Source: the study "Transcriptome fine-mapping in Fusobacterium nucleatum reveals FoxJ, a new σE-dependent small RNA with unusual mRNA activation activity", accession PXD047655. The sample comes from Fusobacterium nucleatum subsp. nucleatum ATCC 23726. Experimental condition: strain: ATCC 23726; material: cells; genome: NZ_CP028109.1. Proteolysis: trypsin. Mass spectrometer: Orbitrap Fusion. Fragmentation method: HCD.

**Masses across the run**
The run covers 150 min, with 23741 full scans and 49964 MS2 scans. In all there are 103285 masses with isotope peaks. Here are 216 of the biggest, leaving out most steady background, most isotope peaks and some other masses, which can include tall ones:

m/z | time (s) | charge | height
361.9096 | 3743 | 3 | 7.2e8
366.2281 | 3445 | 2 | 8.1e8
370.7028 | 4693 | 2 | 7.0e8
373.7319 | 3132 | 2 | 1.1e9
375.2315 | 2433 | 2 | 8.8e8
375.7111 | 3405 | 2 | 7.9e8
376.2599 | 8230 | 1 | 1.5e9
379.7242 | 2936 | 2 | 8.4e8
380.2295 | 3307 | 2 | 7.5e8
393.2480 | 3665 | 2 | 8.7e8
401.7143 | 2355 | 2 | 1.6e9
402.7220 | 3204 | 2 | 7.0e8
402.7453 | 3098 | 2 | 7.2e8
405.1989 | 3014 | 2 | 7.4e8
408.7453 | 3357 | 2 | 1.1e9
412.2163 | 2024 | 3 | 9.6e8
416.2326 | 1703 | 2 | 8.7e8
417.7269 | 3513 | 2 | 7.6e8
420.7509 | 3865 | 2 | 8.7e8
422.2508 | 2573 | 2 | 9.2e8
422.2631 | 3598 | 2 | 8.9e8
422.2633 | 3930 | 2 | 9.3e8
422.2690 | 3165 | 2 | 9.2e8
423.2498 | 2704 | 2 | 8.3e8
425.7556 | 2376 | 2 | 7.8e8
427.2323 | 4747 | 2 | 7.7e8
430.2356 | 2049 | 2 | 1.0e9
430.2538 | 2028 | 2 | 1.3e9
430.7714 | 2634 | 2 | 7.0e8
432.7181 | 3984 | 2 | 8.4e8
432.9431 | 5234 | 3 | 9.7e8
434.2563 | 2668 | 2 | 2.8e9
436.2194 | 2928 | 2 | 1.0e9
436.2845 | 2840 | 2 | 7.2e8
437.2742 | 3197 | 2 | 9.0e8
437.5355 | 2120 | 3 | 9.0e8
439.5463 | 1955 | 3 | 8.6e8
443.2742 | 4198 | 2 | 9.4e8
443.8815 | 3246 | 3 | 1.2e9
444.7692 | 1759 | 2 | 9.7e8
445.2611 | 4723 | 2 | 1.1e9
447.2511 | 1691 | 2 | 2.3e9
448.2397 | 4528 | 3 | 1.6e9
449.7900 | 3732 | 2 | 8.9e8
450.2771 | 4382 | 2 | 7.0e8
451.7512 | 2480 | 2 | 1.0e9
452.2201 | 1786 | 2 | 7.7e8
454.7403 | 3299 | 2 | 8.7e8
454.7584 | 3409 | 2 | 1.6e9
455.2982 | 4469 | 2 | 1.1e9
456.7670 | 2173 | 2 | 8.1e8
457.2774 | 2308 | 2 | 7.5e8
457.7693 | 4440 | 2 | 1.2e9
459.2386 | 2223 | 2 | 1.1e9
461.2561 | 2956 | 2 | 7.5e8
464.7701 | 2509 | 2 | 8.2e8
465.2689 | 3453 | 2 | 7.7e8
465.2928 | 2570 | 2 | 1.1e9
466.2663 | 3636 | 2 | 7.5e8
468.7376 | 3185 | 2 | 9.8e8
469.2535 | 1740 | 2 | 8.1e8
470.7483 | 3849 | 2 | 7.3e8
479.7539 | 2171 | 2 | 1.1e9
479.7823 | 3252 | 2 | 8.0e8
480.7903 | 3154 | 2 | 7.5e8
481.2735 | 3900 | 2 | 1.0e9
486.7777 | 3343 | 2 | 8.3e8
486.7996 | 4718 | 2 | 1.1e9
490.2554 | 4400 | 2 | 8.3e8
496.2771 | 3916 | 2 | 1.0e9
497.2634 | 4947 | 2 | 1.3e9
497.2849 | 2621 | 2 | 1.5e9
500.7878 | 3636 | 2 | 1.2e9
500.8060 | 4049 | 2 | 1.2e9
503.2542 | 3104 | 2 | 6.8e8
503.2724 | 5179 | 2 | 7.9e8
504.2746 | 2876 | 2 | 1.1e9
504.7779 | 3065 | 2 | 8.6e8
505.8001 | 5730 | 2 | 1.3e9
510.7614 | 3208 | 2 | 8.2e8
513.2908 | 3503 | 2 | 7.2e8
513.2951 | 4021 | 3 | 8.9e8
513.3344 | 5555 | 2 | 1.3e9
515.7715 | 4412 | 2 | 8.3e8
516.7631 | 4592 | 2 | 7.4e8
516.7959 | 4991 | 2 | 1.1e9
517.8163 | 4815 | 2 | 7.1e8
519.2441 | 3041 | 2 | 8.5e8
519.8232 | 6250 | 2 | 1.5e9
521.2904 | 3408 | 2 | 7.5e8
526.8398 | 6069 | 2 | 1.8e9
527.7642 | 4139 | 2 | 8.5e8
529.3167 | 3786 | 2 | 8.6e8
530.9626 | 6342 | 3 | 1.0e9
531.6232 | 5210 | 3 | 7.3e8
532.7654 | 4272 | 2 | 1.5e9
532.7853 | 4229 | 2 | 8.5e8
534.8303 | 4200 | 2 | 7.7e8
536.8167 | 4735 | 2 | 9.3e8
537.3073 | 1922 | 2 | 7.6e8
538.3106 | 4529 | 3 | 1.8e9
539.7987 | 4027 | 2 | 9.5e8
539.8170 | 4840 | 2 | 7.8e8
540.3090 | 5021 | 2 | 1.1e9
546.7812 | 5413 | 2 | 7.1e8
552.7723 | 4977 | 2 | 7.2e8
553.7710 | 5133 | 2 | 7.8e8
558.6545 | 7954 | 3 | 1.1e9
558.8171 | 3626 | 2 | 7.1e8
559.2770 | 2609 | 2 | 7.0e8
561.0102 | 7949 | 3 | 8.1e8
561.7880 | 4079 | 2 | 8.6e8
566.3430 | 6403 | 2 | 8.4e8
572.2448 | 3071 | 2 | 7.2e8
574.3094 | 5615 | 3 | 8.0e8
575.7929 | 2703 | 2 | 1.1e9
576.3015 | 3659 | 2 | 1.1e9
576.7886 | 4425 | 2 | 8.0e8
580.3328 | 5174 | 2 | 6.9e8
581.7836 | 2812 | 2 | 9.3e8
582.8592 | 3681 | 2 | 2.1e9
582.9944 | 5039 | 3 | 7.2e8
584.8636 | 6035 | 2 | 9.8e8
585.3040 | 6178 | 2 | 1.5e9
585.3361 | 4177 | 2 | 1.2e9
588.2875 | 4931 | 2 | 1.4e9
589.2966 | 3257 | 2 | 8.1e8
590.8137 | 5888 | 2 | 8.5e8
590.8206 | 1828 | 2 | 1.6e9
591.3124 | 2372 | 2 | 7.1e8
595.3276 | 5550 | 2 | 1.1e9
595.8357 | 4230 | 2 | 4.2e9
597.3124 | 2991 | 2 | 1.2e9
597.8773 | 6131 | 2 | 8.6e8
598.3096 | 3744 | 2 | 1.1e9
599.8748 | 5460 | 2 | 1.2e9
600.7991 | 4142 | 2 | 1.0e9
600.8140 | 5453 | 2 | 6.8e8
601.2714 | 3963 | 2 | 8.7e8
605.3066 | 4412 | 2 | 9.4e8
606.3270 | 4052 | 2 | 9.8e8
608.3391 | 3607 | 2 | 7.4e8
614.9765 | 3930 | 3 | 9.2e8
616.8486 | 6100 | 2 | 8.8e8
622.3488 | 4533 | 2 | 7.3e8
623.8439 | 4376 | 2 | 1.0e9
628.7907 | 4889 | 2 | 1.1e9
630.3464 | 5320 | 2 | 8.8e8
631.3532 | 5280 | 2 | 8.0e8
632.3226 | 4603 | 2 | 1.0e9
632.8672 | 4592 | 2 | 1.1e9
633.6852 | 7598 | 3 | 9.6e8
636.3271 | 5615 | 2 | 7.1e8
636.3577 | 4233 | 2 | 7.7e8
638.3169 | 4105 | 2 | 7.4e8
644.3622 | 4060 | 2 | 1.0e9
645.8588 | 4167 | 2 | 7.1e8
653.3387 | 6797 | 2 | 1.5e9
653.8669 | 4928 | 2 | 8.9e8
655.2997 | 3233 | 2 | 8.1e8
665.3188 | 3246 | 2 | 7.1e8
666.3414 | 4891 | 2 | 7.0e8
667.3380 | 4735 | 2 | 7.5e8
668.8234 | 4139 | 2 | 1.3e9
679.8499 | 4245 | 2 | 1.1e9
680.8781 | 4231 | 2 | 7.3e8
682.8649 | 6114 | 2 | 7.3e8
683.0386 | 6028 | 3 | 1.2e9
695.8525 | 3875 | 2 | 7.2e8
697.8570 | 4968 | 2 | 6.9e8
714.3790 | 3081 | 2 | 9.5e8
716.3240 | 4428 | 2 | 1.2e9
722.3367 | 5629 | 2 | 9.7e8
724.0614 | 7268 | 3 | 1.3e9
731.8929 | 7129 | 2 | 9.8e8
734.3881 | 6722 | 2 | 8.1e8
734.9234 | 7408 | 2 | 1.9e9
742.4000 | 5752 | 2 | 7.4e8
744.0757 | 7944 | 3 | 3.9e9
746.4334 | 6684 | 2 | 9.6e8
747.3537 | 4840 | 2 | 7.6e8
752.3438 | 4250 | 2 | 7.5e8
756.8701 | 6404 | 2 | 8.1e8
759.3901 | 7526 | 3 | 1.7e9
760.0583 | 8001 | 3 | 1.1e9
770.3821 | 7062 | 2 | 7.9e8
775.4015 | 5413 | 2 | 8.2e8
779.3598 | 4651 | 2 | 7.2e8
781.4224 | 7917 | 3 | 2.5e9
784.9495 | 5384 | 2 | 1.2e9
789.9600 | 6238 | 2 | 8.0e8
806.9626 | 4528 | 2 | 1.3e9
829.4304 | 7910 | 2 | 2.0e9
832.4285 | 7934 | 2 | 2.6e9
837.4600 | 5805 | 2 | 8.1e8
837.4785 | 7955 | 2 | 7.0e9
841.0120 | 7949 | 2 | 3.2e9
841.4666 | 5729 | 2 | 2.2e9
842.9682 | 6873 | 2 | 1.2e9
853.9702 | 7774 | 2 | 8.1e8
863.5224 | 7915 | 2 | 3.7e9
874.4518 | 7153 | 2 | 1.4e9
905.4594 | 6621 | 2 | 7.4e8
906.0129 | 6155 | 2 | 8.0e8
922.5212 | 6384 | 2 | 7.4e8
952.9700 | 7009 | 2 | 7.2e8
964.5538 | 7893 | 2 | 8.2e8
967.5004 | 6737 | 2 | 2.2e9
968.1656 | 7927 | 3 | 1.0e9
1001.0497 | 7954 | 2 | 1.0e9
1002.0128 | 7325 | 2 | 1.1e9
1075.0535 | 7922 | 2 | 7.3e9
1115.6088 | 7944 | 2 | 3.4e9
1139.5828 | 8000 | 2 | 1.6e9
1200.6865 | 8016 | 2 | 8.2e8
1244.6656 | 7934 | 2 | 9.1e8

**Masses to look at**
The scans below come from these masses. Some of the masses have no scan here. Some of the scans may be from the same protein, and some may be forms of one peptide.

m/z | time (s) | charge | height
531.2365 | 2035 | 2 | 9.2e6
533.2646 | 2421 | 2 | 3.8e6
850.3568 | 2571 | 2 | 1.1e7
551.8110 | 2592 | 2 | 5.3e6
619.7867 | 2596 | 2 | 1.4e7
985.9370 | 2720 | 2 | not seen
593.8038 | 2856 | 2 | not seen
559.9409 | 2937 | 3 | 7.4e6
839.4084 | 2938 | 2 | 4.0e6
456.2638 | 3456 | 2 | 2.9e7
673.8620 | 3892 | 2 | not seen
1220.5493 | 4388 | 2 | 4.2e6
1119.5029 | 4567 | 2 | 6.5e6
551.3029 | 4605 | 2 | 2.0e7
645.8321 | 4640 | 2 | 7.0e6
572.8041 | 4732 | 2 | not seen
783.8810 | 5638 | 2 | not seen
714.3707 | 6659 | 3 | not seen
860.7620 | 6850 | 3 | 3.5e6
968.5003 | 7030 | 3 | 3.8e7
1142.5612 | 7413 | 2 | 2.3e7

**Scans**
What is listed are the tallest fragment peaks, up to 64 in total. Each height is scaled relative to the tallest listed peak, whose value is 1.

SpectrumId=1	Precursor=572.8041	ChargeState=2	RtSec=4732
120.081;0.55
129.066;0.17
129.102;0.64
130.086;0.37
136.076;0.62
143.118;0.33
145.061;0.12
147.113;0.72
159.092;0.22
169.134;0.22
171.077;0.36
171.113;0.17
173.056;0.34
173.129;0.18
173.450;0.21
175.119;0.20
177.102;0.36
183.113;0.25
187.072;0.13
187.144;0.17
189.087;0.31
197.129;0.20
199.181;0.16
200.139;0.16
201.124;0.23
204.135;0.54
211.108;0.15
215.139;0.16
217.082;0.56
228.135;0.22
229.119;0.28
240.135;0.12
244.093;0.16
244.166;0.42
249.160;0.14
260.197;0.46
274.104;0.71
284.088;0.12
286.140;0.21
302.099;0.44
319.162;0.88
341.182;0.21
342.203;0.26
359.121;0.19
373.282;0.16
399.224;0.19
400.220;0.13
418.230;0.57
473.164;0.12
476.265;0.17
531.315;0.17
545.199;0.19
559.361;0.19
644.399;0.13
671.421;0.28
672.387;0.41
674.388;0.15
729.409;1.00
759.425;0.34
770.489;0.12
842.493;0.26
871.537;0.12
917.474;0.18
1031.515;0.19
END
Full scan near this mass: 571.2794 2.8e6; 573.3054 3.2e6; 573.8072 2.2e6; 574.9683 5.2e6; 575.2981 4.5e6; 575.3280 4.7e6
What each peak is: 147.113 [y1] | 260.197 [y2] | 373.282 [y3] | 559.361 [y4] | 674.388 [y5] | 917.474 [y7] | 1031.515 [y8] | 228.135 [b2] | 129.102 [y1-H2O] | 130.086 [y1-NH3] | 211.108 [b2-NH3] | 200.139 [a2] | 159.092 [Imm-W]
ID: INNEDWIIK - 0.99
Looks chimeric with: TDGIDLIVDGK, charge 2, m/z 573.31; its peaks: 204.135 [y2] | 217.082 [b2] | 274.104 [b3] | 319.162 [y3] | 418.230 [y4] | 531.315 [y5] | 644.399 [y6] | 759.425 [y7]

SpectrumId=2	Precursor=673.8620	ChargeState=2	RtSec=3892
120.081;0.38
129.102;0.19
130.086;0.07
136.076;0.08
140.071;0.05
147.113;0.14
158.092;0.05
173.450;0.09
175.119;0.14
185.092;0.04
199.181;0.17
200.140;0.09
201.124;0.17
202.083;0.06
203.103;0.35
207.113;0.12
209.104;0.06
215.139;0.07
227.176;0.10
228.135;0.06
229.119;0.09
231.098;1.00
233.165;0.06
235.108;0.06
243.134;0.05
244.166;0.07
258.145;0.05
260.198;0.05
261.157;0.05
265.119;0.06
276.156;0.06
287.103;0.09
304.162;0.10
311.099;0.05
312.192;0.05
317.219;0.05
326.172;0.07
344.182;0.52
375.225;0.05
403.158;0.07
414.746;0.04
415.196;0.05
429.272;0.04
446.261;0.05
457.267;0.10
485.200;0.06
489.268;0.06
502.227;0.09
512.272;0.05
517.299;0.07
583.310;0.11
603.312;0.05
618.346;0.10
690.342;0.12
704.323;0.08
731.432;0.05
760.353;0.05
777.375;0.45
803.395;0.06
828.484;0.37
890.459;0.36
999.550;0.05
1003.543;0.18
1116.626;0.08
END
What each peak is: 147.113 [y1] | 276.156 [y2] | 375.225 [y3] | 489.268 [y4] | 603.312 [y5] | 690.342 [y6] | 777.375 [y7] | 890.459 [y8] | 1003.543 [y9] | 1116.626 [y10] | 231.098 [b2] | 344.182 [b3] | 457.267 [b4] | 129.102 [y1-H2O] | 130.086 [y1-NH3] | 258.145 [y2-H2O] | 760.353 [y7-NH3] | 326.172 [b3-H2O] | 203.103 [a2] | 429.272 [a4] | 199.181 [internal LL-CO] | 201.124 [internal IS] | 202.083 [internal SN] | 215.139 [internal EL-CO] | 227.176 [internal LL] | 229.119 [internal VE] | 243.134 [internal EL] | 403.158 [internal SSNN] | 415.196 [internal SNNV]
ID: TELLISSNNVEK - 0.99
Looks chimeric with: FSNGNPLTAEAVK, charge 2, m/z 674.35; its peaks: 235.108 [b2] | 317.219 [y3] | 446.261 [y4] | 517.299 [y5] | 618.346 [y6] | 731.432 [y7] | 828.484 [y8] | 999.550 [y10]

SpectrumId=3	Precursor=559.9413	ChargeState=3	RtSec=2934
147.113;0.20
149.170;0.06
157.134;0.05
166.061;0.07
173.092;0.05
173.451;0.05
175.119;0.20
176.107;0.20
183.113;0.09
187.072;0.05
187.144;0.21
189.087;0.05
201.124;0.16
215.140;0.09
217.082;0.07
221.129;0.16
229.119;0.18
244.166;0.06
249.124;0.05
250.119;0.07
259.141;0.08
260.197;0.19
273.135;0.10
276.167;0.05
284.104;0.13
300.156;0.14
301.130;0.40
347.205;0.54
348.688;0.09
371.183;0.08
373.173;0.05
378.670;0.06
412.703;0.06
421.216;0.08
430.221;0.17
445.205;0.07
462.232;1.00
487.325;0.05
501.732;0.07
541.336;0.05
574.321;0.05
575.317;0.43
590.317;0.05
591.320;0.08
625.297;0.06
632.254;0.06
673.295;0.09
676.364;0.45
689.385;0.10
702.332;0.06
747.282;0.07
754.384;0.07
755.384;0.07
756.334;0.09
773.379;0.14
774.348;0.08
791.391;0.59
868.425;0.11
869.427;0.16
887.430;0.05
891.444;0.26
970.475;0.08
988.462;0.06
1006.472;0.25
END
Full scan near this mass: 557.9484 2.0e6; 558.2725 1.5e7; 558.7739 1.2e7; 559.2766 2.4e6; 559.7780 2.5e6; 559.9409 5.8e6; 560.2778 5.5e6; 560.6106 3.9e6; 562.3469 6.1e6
What each peak is: 175.119 [y1] | 276.167 [y2] | 347.205 [y3] | 462.232 [y4] | 575.317 [y5] | 676.364 [y6] | 791.391 [y7] | 625.297 [y11²⁺] | 301.130 [b2] | 673.295 [b5] | 774.348 [b6] | 887.430 [b7] | 501.732 [b8²⁺] | 259.141 [y2-NH3] | 445.205 [y4-NH3] | 773.379 [y7-H2O] | 756.334 [b6-H2O] | 378.670 [b6-H2O²⁺] | 273.135 [a2] | 173.092 [internal AT] | 187.072 [internal DA] | 187.144 [internal TL-CO] | 189.087 [internal DT-CO] | 201.124 [internal LD-CO] | 215.140 [internal TL] | 217.082 [internal DT] | 229.119 [internal LD] | 300.156 [internal IDA] | 373.173 [internal KED]
ID: YHKEDTLDTIDATR - 0.99

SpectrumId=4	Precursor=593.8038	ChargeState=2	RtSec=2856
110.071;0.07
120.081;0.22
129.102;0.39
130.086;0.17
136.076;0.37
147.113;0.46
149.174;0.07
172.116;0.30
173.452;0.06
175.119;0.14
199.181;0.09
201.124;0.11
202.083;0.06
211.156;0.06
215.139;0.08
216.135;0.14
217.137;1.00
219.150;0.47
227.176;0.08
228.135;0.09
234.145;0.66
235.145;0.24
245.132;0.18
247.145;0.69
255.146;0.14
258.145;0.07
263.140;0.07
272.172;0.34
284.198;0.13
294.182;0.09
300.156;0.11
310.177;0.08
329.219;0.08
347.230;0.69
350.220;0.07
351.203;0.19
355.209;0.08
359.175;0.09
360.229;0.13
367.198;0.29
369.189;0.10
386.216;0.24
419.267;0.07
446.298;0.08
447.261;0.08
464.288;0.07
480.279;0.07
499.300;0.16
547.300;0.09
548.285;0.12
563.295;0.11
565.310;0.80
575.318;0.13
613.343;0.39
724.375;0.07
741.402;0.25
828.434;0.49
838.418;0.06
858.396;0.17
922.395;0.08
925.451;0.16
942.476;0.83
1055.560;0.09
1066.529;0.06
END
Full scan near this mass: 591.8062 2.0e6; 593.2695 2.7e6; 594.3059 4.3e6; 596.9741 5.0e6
What each peak is: 175.119 [y1] | 272.172 [y2] | 386.216 [y3] | 499.300 [y4] | 613.343 [y5] | 741.402 [y6] | 828.434 [y7] | 942.476 [y8] | 1055.560 [y9] | 245.132 [b2] | 359.175 [b3] | 255.146 [y2-NH3] | 369.189 [y3-NH3] | 724.375 [y6-NH3] | 925.451 [y8-NH3] | 217.137 [a2]
ID: MLNSQNINPR - 0.99

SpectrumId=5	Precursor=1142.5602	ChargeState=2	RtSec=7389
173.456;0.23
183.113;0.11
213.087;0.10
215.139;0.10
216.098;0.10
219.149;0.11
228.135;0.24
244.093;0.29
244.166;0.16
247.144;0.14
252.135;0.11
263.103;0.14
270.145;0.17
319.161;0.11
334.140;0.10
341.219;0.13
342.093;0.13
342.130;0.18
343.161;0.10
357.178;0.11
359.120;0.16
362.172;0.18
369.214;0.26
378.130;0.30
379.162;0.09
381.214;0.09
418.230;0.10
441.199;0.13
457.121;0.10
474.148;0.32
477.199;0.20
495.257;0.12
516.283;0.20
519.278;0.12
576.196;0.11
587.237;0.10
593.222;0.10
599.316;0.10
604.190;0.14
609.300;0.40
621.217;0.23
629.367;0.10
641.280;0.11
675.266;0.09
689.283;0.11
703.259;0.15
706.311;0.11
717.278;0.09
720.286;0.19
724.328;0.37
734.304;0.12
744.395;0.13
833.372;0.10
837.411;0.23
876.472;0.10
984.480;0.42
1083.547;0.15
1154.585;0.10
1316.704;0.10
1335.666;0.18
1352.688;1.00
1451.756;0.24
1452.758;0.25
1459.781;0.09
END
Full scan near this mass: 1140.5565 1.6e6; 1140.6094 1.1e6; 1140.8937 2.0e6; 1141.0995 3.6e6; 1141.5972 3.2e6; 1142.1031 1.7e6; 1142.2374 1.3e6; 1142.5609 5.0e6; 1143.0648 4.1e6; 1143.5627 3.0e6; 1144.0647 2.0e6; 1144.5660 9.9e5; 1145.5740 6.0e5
What each peak is: 381.214 [y3] | 495.257 [y4] | 609.300 [y5] | 724.328 [y6] | 837.411 [y7] | 984.480 [y8] | 1083.547 [y9] | 1154.585 [y10] | 1352.688 [y12] | 1451.756 [y13] | 228.135 [b2] | 357.178 [b3] | 587.237 [b5] | 734.304 [b6] | 833.372 [b7] | 706.311 [y6-H2O] | 1335.666 [y12-NH3] | 717.278 [b6-NH3] | 252.135 [internal PTA-H2O] | 270.145 [internal PTA] | 343.161 [internal LDN] | 359.120 [internal NED] | 362.172 [internal DFV] | 369.214 [internal VPTA] | 378.130 [internal DDF] | 474.148 [internal NEDD] | 477.199 [internal DDFV] | 516.283 [internal PTAVF] | 629.367 [internal PTAVFL] | 1452.758 [y13 isotope]
ID: INEDDFVVPTAVFLDNNFSK - 0.99

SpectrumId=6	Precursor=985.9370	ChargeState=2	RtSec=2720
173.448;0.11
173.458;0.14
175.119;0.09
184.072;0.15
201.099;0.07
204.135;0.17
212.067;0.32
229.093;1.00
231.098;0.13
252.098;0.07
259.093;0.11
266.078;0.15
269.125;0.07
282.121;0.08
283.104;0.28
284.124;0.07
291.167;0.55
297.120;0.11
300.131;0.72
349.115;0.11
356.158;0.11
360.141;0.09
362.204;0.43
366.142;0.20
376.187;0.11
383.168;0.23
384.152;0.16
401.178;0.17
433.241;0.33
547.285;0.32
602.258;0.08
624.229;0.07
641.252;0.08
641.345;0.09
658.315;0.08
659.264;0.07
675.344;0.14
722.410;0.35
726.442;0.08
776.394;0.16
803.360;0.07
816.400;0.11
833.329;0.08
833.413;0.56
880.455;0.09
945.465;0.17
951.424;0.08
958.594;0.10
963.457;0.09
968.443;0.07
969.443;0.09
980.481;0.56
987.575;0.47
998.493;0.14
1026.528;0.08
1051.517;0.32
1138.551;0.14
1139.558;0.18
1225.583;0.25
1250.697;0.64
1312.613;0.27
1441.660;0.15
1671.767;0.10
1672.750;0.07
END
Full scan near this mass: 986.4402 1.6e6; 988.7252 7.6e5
What each peak is: 204.135 [y2] | 291.167 [y3] | 362.204 [y4] | 433.241 [y5] | 547.285 [y6] | 675.344 [y7] | 776.394 [y8] | 833.413 [y9] | 980.481 [y10] | 1051.517 [y11] | 1138.551 [y12] | 1225.583 [y13] | 1312.613 [y14] | 1441.660 [y15] | 229.093 [b2] | 300.131 [b3] | 401.178 [b4] | 659.264 [b6] | 833.329 [b8] | 658.315 [y7-NH3] | 963.457 [y10-NH3] | 212.067 [b2-NH3] | 282.121 [b3-H2O] | 283.104 [b3-NH3] | 383.168 [b4-H2O] | 384.152 [b4-NH3] | 641.252 [b6-H2O] | 201.099 [a2] | 231.098 [internal TE] | 259.093 [internal EE] | 360.141 [internal TEE] | 1139.558 [y12 isotope]
ID: NNATEESSSAFGTQNAASGK - 0.99

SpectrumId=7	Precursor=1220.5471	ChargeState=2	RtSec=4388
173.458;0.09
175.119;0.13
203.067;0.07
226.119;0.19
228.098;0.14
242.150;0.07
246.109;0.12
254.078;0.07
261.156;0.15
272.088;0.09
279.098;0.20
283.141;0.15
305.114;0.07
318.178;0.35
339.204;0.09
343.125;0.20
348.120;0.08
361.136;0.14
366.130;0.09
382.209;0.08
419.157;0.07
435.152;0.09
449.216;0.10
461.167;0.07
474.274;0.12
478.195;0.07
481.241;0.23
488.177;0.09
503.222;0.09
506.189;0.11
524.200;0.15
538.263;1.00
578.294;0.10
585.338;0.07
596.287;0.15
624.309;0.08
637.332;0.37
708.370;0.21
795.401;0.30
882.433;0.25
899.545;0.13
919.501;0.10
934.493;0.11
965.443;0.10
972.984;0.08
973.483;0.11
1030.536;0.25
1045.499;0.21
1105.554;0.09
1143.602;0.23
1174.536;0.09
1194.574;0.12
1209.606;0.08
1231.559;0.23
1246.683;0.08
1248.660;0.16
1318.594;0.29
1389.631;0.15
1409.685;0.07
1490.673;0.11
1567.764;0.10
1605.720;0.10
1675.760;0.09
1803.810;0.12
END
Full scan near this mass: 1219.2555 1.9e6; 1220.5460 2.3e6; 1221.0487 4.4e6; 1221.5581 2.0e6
What each peak is: 261.156 [y2] | 318.178 [y3] | 481.241 [y4] | 538.263 [y5] | 637.332 [y6] | 708.370 [y7] | 795.401 [y8] | 882.433 [y9] | 1045.499 [y10] | 1174.536 [y11] | 1231.559 [y12] | 1318.594 [y13] | 1389.631 [y14] | 1490.673 [y15] | 1675.760 [y17] | 1803.810 [y19] | 279.098 [b2] | 366.130 [b3] | 524.200 [b5] | 348.120 [b3-H2O] | 435.152 [b4-H2O] | 506.189 [b5-H2O] | 203.067 [internal DS] | 228.098 [internal SSA-H2O] | 242.150 [internal ALG] | 246.109 [internal SSA] | 361.136 [internal DSSA]
ID: YDSSALGAANTASGEYSSAVGYGNK - 0.99

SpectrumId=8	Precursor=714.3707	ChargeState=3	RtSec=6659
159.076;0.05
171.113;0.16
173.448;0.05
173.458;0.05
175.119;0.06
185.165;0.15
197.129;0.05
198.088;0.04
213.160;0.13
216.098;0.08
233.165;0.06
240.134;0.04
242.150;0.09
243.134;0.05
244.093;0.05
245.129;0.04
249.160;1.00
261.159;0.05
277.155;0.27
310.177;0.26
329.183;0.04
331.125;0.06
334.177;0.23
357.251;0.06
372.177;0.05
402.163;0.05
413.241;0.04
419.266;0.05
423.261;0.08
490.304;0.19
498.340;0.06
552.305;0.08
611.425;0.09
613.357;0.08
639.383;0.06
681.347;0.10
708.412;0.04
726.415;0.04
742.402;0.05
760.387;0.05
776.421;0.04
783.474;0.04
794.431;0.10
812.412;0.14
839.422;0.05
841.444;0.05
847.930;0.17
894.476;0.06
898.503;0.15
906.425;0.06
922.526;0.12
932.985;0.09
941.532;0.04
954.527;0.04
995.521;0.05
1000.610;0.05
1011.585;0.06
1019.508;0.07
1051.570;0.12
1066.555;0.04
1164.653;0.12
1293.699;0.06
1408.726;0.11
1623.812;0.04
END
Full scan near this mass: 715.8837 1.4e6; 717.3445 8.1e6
What each peak is: 310.177 [y2] | 423.261 [y3] | 552.305 [y4] | 681.347 [y5] | 794.431 [y6] | 922.526 [y7] | 1051.570 [y8] | 1164.653 [y9] | 1293.699 [y10] | 1408.726 [y11] | 1623.812 [y13] | 812.412 [y13²⁺] | 847.930 [y14²⁺] | 932.985 [y16²⁺] | 277.155 [b2] | 334.177 [b3] | 776.421 [y6-H2O] | 760.387 [y12-NH3²⁺] | 839.422 [y14-NH3²⁺] | 249.160 [a2] | 159.076 [internal AS] | 171.113 [internal LG] | 198.088 [internal SQ-H2O] | 216.098 [internal SQ] | 242.150 [internal GIA] | 243.134 [internal EL] | 244.093 [internal QD] | 329.183 [internal GIAS] | 331.125 [internal SQD] | 372.177 [internal ELE] | 402.163 [internal ASQD]
ID: YLGIASQDELEKLEELYK - 0.99
Looks chimeric with: VLFATGEAFPFVK, charge 2, m/z 713.39; its peaks: 213.160 [b2] | 490.304 [y4] | 708.412 [y6] | 894.476 [y8] | 995.521 [y9] | 1066.555 [y10]

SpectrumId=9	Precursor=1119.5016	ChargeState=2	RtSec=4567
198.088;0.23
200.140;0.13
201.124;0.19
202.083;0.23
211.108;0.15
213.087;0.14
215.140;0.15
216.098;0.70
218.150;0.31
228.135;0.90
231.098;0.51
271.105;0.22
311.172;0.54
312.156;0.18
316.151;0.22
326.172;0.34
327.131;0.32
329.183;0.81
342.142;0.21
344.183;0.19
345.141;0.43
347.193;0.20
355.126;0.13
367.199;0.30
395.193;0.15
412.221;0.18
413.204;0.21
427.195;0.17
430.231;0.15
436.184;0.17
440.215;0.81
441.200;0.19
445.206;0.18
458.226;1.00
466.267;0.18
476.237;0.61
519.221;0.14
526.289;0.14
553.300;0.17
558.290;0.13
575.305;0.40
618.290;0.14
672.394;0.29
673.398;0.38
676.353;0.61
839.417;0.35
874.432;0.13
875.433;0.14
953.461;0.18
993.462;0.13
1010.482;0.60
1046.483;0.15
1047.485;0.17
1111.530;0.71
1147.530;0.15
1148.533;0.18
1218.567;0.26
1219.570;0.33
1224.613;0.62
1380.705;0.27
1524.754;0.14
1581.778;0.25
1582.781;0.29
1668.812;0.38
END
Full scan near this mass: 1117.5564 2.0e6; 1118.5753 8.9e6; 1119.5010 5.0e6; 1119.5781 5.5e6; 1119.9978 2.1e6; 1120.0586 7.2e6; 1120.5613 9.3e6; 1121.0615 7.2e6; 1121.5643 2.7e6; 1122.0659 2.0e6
What each peak is: 367.199 [y3] | 466.267 [y4] | 874.432 [y8] | 1046.483 [y10] | 1147.530 [y11] | 1218.567 [y12] | 202.083 [b2] | 271.105 [b3-H2O] | 342.142 [b4-H2O] | 875.433 [y8 isotope] | 1047.485 [y10 isotope] | 1148.533 [y11 isotope] | 1219.570 [y12 isotope]
ID: NSSAFGNDNIATGDYSSAVGYK - 0.90
Looks chimeric with: INTEISGGSGVITGNYTVEEAK, charge 2, m/z 1120.06; its peaks: 218.150 [y2] | 228.135 [b2] | 329.183 [b3] | 347.193 [y3] | 458.226 [b4] | 476.237 [y4] | 575.305 [y5] | 676.353 [y6] | 839.417 [y7] | 953.461 [y8] | 1010.482 [y9] | 1111.530 [y10] | 1224.613 [y11] | 1380.705 [y13] | 1524.754 [y15] | 1581.778 [y16] | 1668.812 [y17]

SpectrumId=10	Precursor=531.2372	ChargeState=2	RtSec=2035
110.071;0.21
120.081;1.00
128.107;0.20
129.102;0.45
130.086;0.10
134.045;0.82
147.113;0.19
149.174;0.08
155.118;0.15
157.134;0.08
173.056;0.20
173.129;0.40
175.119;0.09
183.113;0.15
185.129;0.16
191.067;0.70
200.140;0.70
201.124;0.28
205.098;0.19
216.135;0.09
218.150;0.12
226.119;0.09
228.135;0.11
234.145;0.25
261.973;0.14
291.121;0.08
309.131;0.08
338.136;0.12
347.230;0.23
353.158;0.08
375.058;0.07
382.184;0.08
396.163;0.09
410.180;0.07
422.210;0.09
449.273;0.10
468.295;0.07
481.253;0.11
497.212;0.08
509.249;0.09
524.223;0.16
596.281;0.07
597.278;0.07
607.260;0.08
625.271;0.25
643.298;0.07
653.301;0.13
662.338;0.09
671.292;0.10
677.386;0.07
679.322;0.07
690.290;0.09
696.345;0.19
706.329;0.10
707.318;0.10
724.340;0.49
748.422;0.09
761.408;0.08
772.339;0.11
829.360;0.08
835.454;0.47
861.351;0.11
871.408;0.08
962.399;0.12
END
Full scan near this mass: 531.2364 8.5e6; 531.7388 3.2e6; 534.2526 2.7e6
What each peak is: 134.045 [y1] | 191.067 [y2] | 338.136 [y3] | 690.290 [y7] | 861.351 [y9] | 962.399 [y10] | 201.124 [b2] | 509.249 [b5] | 596.281 [b6] | 653.301 [b7] | 724.340 [b8] | 871.408 [b9] | 173.056 [y2-H2O] | 183.113 [b2-H2O] | 706.329 [b8-H2O] | 707.318 [b8-NH3] | 173.129 [a2] | 481.253 [a5] | 696.345 [a8] | 205.098 [internal FG] | 309.131 [internal GNH] | 353.158 [internal HSGA] | 396.163 [internal GNHS] | 410.180 [internal TGNH] | 110.071 [Imm-H] | 120.081 [Imm-F]
ID: VTGNHSGAFGD - 0.99

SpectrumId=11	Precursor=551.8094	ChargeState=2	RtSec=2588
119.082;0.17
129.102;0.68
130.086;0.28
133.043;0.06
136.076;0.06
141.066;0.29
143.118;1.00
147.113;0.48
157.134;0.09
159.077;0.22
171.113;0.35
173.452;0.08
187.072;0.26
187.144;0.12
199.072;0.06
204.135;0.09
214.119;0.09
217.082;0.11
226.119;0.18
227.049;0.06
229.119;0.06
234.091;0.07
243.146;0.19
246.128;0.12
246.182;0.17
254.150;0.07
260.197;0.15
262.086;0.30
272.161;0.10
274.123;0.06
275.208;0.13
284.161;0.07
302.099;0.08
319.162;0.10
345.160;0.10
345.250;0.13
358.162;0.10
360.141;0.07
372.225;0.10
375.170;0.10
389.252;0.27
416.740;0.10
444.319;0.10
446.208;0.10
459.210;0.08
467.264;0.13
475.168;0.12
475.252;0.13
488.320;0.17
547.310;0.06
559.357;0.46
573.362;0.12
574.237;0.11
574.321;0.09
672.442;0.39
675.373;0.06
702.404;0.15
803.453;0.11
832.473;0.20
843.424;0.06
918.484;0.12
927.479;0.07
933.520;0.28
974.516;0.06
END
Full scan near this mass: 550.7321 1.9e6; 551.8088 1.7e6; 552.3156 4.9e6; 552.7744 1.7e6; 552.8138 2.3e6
What each peak is: 147.113 [y1] | 260.197 [y2] | 547.310 [y5] | 974.516 [y9] | 843.424 [b8] | 129.102 [y1-H2O] | 130.086 [y1-NH3]
ID: KAENIASEIK - 0.80; or another sequence or form - 0.20
Looks chimeric with: GITC(+57.02)IAVNKK, charge 2, m/z 552.31; its peaks: 171.113 [b2] | 272.161 [b3] | 275.208 [y2] | 389.252 [y3] | 488.320 [y4] | 559.357 [y5] | 672.442 [y6] | 832.473 [y7] | 933.520 [y8]

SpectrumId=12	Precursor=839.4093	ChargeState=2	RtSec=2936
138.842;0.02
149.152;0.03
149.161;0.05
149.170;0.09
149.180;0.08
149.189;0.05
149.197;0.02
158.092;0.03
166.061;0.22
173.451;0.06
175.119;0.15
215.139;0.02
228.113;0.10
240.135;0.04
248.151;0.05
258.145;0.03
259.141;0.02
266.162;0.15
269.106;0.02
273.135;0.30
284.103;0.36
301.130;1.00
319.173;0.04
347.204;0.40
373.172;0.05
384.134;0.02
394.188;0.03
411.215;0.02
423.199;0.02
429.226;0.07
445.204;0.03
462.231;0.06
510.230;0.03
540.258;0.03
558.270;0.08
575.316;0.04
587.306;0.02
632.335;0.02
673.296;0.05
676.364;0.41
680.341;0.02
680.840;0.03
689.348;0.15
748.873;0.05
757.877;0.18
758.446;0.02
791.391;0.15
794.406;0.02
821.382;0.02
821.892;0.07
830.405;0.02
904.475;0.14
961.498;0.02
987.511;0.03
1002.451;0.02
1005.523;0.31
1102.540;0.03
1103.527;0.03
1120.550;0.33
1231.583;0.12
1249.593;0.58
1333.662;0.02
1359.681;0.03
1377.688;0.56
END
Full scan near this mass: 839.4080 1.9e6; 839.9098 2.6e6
The same neutral mass as scan 3, in a different charge state and at about the same time. Recurring here: that scan's b2, b5, y1, y3, y4, y5, y6 and y7.
What each peak is: 175.119 [y1] | 347.204 [y3] | 462.231 [y4] | 575.316 [y5] | 676.364 [y6] | 791.391 [y7] | 904.475 [y8] | 1005.523 [y9] | 1120.550 [y10] | 1249.593 [y11] | 1377.688 [y12] | 689.348 [y12²⁺] | 757.877 [y13²⁺] | 301.130 [b2] | 429.226 [b3] | 558.270 [b4] | 673.296 [b5] | 1002.451 [b8] | 158.092 [y1-NH3] | 259.141 [y2-NH3] | 445.204 [y4-NH3] | 987.511 [y9-H2O] | 1102.540 [y10-H2O] | 1103.527 [y10-NH3] | 1231.583 [y11-H2O] | 1359.681 [y12-H2O] | 680.341 [y12-H2O²⁺] | 680.840 [y12-NH3²⁺] | 748.873 [y13-H2O²⁺] | 411.215 [b3-H2O] | 540.258 [b4-H2O] | 273.135 [a2] | 830.405 [p-H2O²⁺] | 215.139 [internal TL] | 240.135 [internal KE-H2O] | 258.145 [internal KE] | 266.162 [internal HK] | 373.172 [internal KED] | 510.230 [internal HKED]
ID: YHKEDTLDTIDATR - 0.99

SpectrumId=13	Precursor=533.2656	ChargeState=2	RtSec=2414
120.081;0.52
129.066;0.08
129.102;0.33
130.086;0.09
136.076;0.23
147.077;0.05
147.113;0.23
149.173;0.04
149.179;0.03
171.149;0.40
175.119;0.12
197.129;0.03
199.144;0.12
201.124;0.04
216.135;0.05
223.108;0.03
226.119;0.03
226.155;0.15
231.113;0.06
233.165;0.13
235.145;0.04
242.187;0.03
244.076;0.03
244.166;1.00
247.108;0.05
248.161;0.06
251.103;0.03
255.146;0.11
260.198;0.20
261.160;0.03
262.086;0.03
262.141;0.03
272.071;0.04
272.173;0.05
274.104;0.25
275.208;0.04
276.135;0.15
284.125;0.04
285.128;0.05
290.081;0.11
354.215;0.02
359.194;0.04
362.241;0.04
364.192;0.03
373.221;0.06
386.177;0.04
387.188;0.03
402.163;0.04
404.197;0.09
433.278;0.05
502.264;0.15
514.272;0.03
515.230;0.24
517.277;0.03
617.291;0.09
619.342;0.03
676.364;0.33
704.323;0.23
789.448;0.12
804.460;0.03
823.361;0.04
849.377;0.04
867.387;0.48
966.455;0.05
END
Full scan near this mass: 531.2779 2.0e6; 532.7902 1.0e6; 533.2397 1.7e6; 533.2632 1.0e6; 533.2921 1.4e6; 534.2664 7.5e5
What each peak is: 175.119 [y1] | 272.173 [y2] | 373.221 [y3] | 502.264 [y4] | 617.291 [y5] | 704.323 [y6] | 867.387 [y7] | 966.455 [y8] | 199.144 [b2] | 255.146 [y2-NH3] | 849.377 [y7-H2O] | 171.149 [a2] | 136.076 [Imm-Y]
ID: VVYSDETPR - 0.99

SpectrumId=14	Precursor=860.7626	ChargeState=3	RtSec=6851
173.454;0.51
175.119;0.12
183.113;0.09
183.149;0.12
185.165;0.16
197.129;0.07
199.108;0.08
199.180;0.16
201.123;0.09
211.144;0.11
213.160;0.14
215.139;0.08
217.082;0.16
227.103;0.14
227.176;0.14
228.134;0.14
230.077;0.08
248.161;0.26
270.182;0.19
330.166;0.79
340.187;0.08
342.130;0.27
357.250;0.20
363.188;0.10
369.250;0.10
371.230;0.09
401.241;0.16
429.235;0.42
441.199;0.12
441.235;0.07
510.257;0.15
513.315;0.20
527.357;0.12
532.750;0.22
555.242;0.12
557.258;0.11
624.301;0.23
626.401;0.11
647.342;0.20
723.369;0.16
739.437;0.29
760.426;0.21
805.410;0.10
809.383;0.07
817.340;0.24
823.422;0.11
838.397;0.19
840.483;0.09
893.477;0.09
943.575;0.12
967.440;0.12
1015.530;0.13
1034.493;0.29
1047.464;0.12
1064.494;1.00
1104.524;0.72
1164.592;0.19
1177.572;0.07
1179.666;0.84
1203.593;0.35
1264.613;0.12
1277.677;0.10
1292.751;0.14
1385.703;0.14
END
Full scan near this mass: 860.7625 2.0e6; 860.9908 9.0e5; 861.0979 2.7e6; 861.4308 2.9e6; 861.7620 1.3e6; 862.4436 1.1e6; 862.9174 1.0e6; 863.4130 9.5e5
What each peak is: 248.161 [y2] | 363.188 [y3] | 510.257 [y4] | 624.301 [y5] | 723.369 [y6] | 838.397 [y7] | 967.440 [y8] | 1064.494 [y9] | 532.750 [y9²⁺] | 1177.572 [y10] | 1264.613 [y11] | 371.230 [b3] | 647.342 [b5] | 760.426 [b6] | 1104.524 [b9] | 1203.593 [b10] | 1047.464 [y9-NH3] | 1385.703 [b12-H2O] | 340.187 [internal LPE] | 342.130 [internal PED] | 441.199 [internal PEDV] | 555.242 [internal PEDVN]
ID: KLEFEINDDVLSLPEDVNFDTK - 0.99

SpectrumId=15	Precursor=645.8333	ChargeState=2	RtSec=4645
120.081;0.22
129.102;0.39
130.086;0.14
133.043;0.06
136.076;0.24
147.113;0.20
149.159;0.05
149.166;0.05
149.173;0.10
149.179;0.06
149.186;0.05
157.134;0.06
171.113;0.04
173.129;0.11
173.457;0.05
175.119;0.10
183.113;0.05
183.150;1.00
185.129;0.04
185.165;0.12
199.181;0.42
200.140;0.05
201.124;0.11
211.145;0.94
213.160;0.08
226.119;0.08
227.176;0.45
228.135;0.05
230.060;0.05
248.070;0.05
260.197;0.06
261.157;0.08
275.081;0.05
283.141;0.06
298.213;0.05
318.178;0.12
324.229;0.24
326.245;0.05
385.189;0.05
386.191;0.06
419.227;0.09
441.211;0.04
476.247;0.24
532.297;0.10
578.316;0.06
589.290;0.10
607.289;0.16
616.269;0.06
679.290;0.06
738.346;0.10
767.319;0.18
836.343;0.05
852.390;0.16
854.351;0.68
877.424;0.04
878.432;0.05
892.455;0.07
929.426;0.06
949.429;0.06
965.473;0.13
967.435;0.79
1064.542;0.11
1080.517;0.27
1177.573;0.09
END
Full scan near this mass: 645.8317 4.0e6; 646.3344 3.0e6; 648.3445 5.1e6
What each peak is: 147.113 [y1] | 261.157 [y2] | 318.178 [y3] | 419.227 [y4] | 476.247 [y5] | 607.289 [y6] | 767.319 [y7] | 854.351 [y8] | 967.435 [y9] | 1080.517 [y10] | 1177.573 [y11] | 589.290 [y11²⁺] | 211.145 [b2] | 324.229 [b3] | 129.102 [y1-H2O] | 130.086 [y1-NH3] | 836.343 [y8-H2O] | 949.429 [y9-H2O] | 183.150 [a2] | 173.129 [internal IS-CO] | 183.113 [internal IS-H2O] | 199.181 [internal II-CO] | 201.124 [internal IS] | 227.176 [internal II] | 230.060 [internal SC(+57.02)-H2O] | 248.070 [internal SC(+57.02)] | 133.043 [Imm-C(cam)]
ID: IPIISC(+57.02)MGTGNK - 0.99

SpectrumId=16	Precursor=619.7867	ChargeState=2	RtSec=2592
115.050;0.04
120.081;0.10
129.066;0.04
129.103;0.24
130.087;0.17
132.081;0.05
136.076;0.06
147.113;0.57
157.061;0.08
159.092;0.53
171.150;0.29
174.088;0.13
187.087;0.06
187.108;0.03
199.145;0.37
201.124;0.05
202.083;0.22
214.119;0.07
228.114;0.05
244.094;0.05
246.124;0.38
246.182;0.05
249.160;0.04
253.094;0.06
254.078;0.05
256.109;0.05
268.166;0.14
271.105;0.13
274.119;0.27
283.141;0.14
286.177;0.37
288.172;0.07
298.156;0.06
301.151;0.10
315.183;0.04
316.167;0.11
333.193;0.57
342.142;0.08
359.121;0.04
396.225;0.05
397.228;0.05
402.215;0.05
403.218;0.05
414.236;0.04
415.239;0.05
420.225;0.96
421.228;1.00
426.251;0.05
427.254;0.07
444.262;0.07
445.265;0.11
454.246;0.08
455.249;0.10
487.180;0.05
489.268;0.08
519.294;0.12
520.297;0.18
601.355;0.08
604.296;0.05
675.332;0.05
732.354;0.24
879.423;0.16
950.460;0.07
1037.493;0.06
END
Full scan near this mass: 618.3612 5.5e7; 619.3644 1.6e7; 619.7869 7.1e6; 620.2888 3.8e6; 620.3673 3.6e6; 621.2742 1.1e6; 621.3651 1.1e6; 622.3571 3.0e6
What each peak is: 147.113 [y1] | 246.182 [y2] | 489.268 [y4] | 604.296 [y5] | 675.332 [y6] | 732.354 [y7] | 879.423 [y8] | 950.460 [y9] | 1037.493 [y10] | 202.083 [b2] | 129.103 [y1-H2O] | 130.087 [y1-NH3] | 271.105 [b3-H2O] | 342.142 [b4-H2O] | 174.088 [a2] | 244.094 [internal GAD] | 359.121 [internal DNE] | 120.081 [Imm-F]
ID: NSSAFGADNEVK - 0.99

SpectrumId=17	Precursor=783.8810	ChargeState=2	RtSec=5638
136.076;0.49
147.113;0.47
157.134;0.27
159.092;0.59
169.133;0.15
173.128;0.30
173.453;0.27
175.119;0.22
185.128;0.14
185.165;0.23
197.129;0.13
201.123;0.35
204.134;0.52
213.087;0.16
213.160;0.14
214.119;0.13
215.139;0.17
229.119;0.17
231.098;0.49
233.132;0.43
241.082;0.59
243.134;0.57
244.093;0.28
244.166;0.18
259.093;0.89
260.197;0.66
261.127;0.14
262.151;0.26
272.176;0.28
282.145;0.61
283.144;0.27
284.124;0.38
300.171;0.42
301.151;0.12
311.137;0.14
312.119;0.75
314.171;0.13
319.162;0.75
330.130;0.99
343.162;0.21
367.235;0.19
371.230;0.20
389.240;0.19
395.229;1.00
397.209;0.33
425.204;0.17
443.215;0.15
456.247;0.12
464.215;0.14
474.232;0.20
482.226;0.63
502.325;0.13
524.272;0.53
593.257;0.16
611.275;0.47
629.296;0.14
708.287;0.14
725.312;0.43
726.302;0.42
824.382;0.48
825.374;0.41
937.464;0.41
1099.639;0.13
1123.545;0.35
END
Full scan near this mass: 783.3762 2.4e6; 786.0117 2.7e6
What each peak is: nothing assigned
ID: unknown

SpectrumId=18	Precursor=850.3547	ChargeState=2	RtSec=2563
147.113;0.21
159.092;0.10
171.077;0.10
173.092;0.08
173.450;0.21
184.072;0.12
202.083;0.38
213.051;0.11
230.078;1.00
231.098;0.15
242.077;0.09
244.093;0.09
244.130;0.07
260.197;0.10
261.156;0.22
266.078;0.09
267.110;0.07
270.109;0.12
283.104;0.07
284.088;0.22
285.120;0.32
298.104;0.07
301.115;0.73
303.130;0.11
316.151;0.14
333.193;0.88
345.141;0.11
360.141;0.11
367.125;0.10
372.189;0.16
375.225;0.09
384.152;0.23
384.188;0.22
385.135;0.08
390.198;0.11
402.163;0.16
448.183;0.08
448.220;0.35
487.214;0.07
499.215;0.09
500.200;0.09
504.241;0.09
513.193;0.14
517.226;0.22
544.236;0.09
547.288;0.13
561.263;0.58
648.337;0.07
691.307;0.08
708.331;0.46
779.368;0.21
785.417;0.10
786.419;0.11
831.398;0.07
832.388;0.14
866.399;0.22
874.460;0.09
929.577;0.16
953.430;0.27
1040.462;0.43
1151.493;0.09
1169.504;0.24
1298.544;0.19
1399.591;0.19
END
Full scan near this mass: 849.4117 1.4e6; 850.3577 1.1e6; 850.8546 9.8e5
What each peak is: 147.113 [y1] | 261.156 [y2] | 390.198 [y3] | 504.241 [y4] | 561.263 [y5] | 708.331 [y6] | 779.368 [y7] | 866.399 [y8] | 953.430 [y9] | 1040.462 [y10] | 1169.504 [y11] | 1298.544 [y12] | 1399.591 [y13] | 230.078 [b2] | 301.115 [b3] | 402.163 [b4] | 244.130 [y2-NH3] | 372.189 [y3-H2O] | 487.214 [y4-NH3] | 544.236 [y5-NH3] | 691.307 [y6-NH3] | 1151.493 [y11-H2O] | 213.051 [b2-NH3] | 283.104 [b3-H2O] | 284.088 [b3-NH3] | 384.152 [b4-H2O] | 385.135 [b4-NH3] | 513.193 [b5-H2O] | 202.083 [a2] | 173.092 [internal AT] | 231.098 [internal TE] | 244.093 [internal NE] | 360.141 [internal TEE] | 448.183 [internal FGNE]
ID: NDATEESSSAFGNENK - 0.99

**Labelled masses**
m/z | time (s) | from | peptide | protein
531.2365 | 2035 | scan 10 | VTGNHSGAFGD | Hep/Hag repeat protein (D5RFW5)
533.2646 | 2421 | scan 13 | VVYSDETPR | ThiF family protein (D5RBL6)
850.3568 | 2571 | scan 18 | NDATEESSSAFGNENK | Hep/Hag repeat protein (D5RFW5)
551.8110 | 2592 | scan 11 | KAENIASEIK (uncertain) | HipA domain protein (D5RDG5), if the peptide is right
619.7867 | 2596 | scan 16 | NSSAFGADNEVK | Hep/Hag repeat protein (D5RFW5)
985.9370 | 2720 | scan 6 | NNATEESSSAFGTQNAASGK | Hep/Hag repeat protein (D5RFW5)
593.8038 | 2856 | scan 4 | MLNSQNINPR | HipA domain protein (D5RDG5)
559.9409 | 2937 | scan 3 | YHKEDTLDTIDATR | Thioredoxin family protein (D5RCJ5)
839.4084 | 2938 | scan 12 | YHKEDTLDTIDATR | Thioredoxin family protein (D5RCJ5)
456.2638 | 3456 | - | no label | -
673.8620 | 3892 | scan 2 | TELLISSNNVEK | ThiF family protein (D5RBL6)
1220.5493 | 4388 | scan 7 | YDSSALGAANTASGEYSSAVGYGNK | Hep/Hag repeat protein (D5RFW5)
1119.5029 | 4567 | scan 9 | NSSAFGNDNIATGDYSSAVGYK | Hep/Hag repeat protein (D5RFW5)
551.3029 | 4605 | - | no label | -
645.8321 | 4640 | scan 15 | IPIISC(+57.02)MGTGNK | ThiF family protein (D5RBL6)
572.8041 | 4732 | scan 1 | INNEDWIIK | HipA domain protein (D5RDG5)
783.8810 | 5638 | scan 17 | no label | -
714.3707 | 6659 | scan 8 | YLGIASQDELEKLEELYK | Thioredoxin family protein (D5RCJ5)
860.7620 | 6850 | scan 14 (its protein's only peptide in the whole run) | KLEFEINDDVLSLPEDVNFDTK | Sigma-70 region 2 (D5RBH8) (rests on one peptide)
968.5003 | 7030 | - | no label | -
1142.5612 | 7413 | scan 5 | INEDDFVVPTAVFLDNNFSK | Thioredoxin family protein (D5RCJ5)

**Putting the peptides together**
- Scans 1 and 4: 2 peptides of HipA domain protein (HMPREF0397_1250, D5RDG5). These scans cover residues 84-93 and 170-178 of its 381 residues. Scan 11 may belong here too.
- Scans 2, 13 and 15: 3 peptides of ThiF family protein (HMPREF0397_0601, D5RBL6). These scans cover residues 6-17, 138-149 and 186-194 of its 234 residues.
- Scans 3, 5, 8 and 12: 3 peptides of Thioredoxin family protein (HMPREF0397_0930, D5RCJ5). These scans cover residues 17-34, 103-122 and 133-146 of its 165 residues.
- Scans 6, 7, 9, 10, 16 and 18: 6 peptides of Hep/Hag repeat protein (HMPREF0397_2100, D5RFW5). These scans cover residues 63-87, 302-339, 352-371, 470-481 and 494-504 of its 610 residues.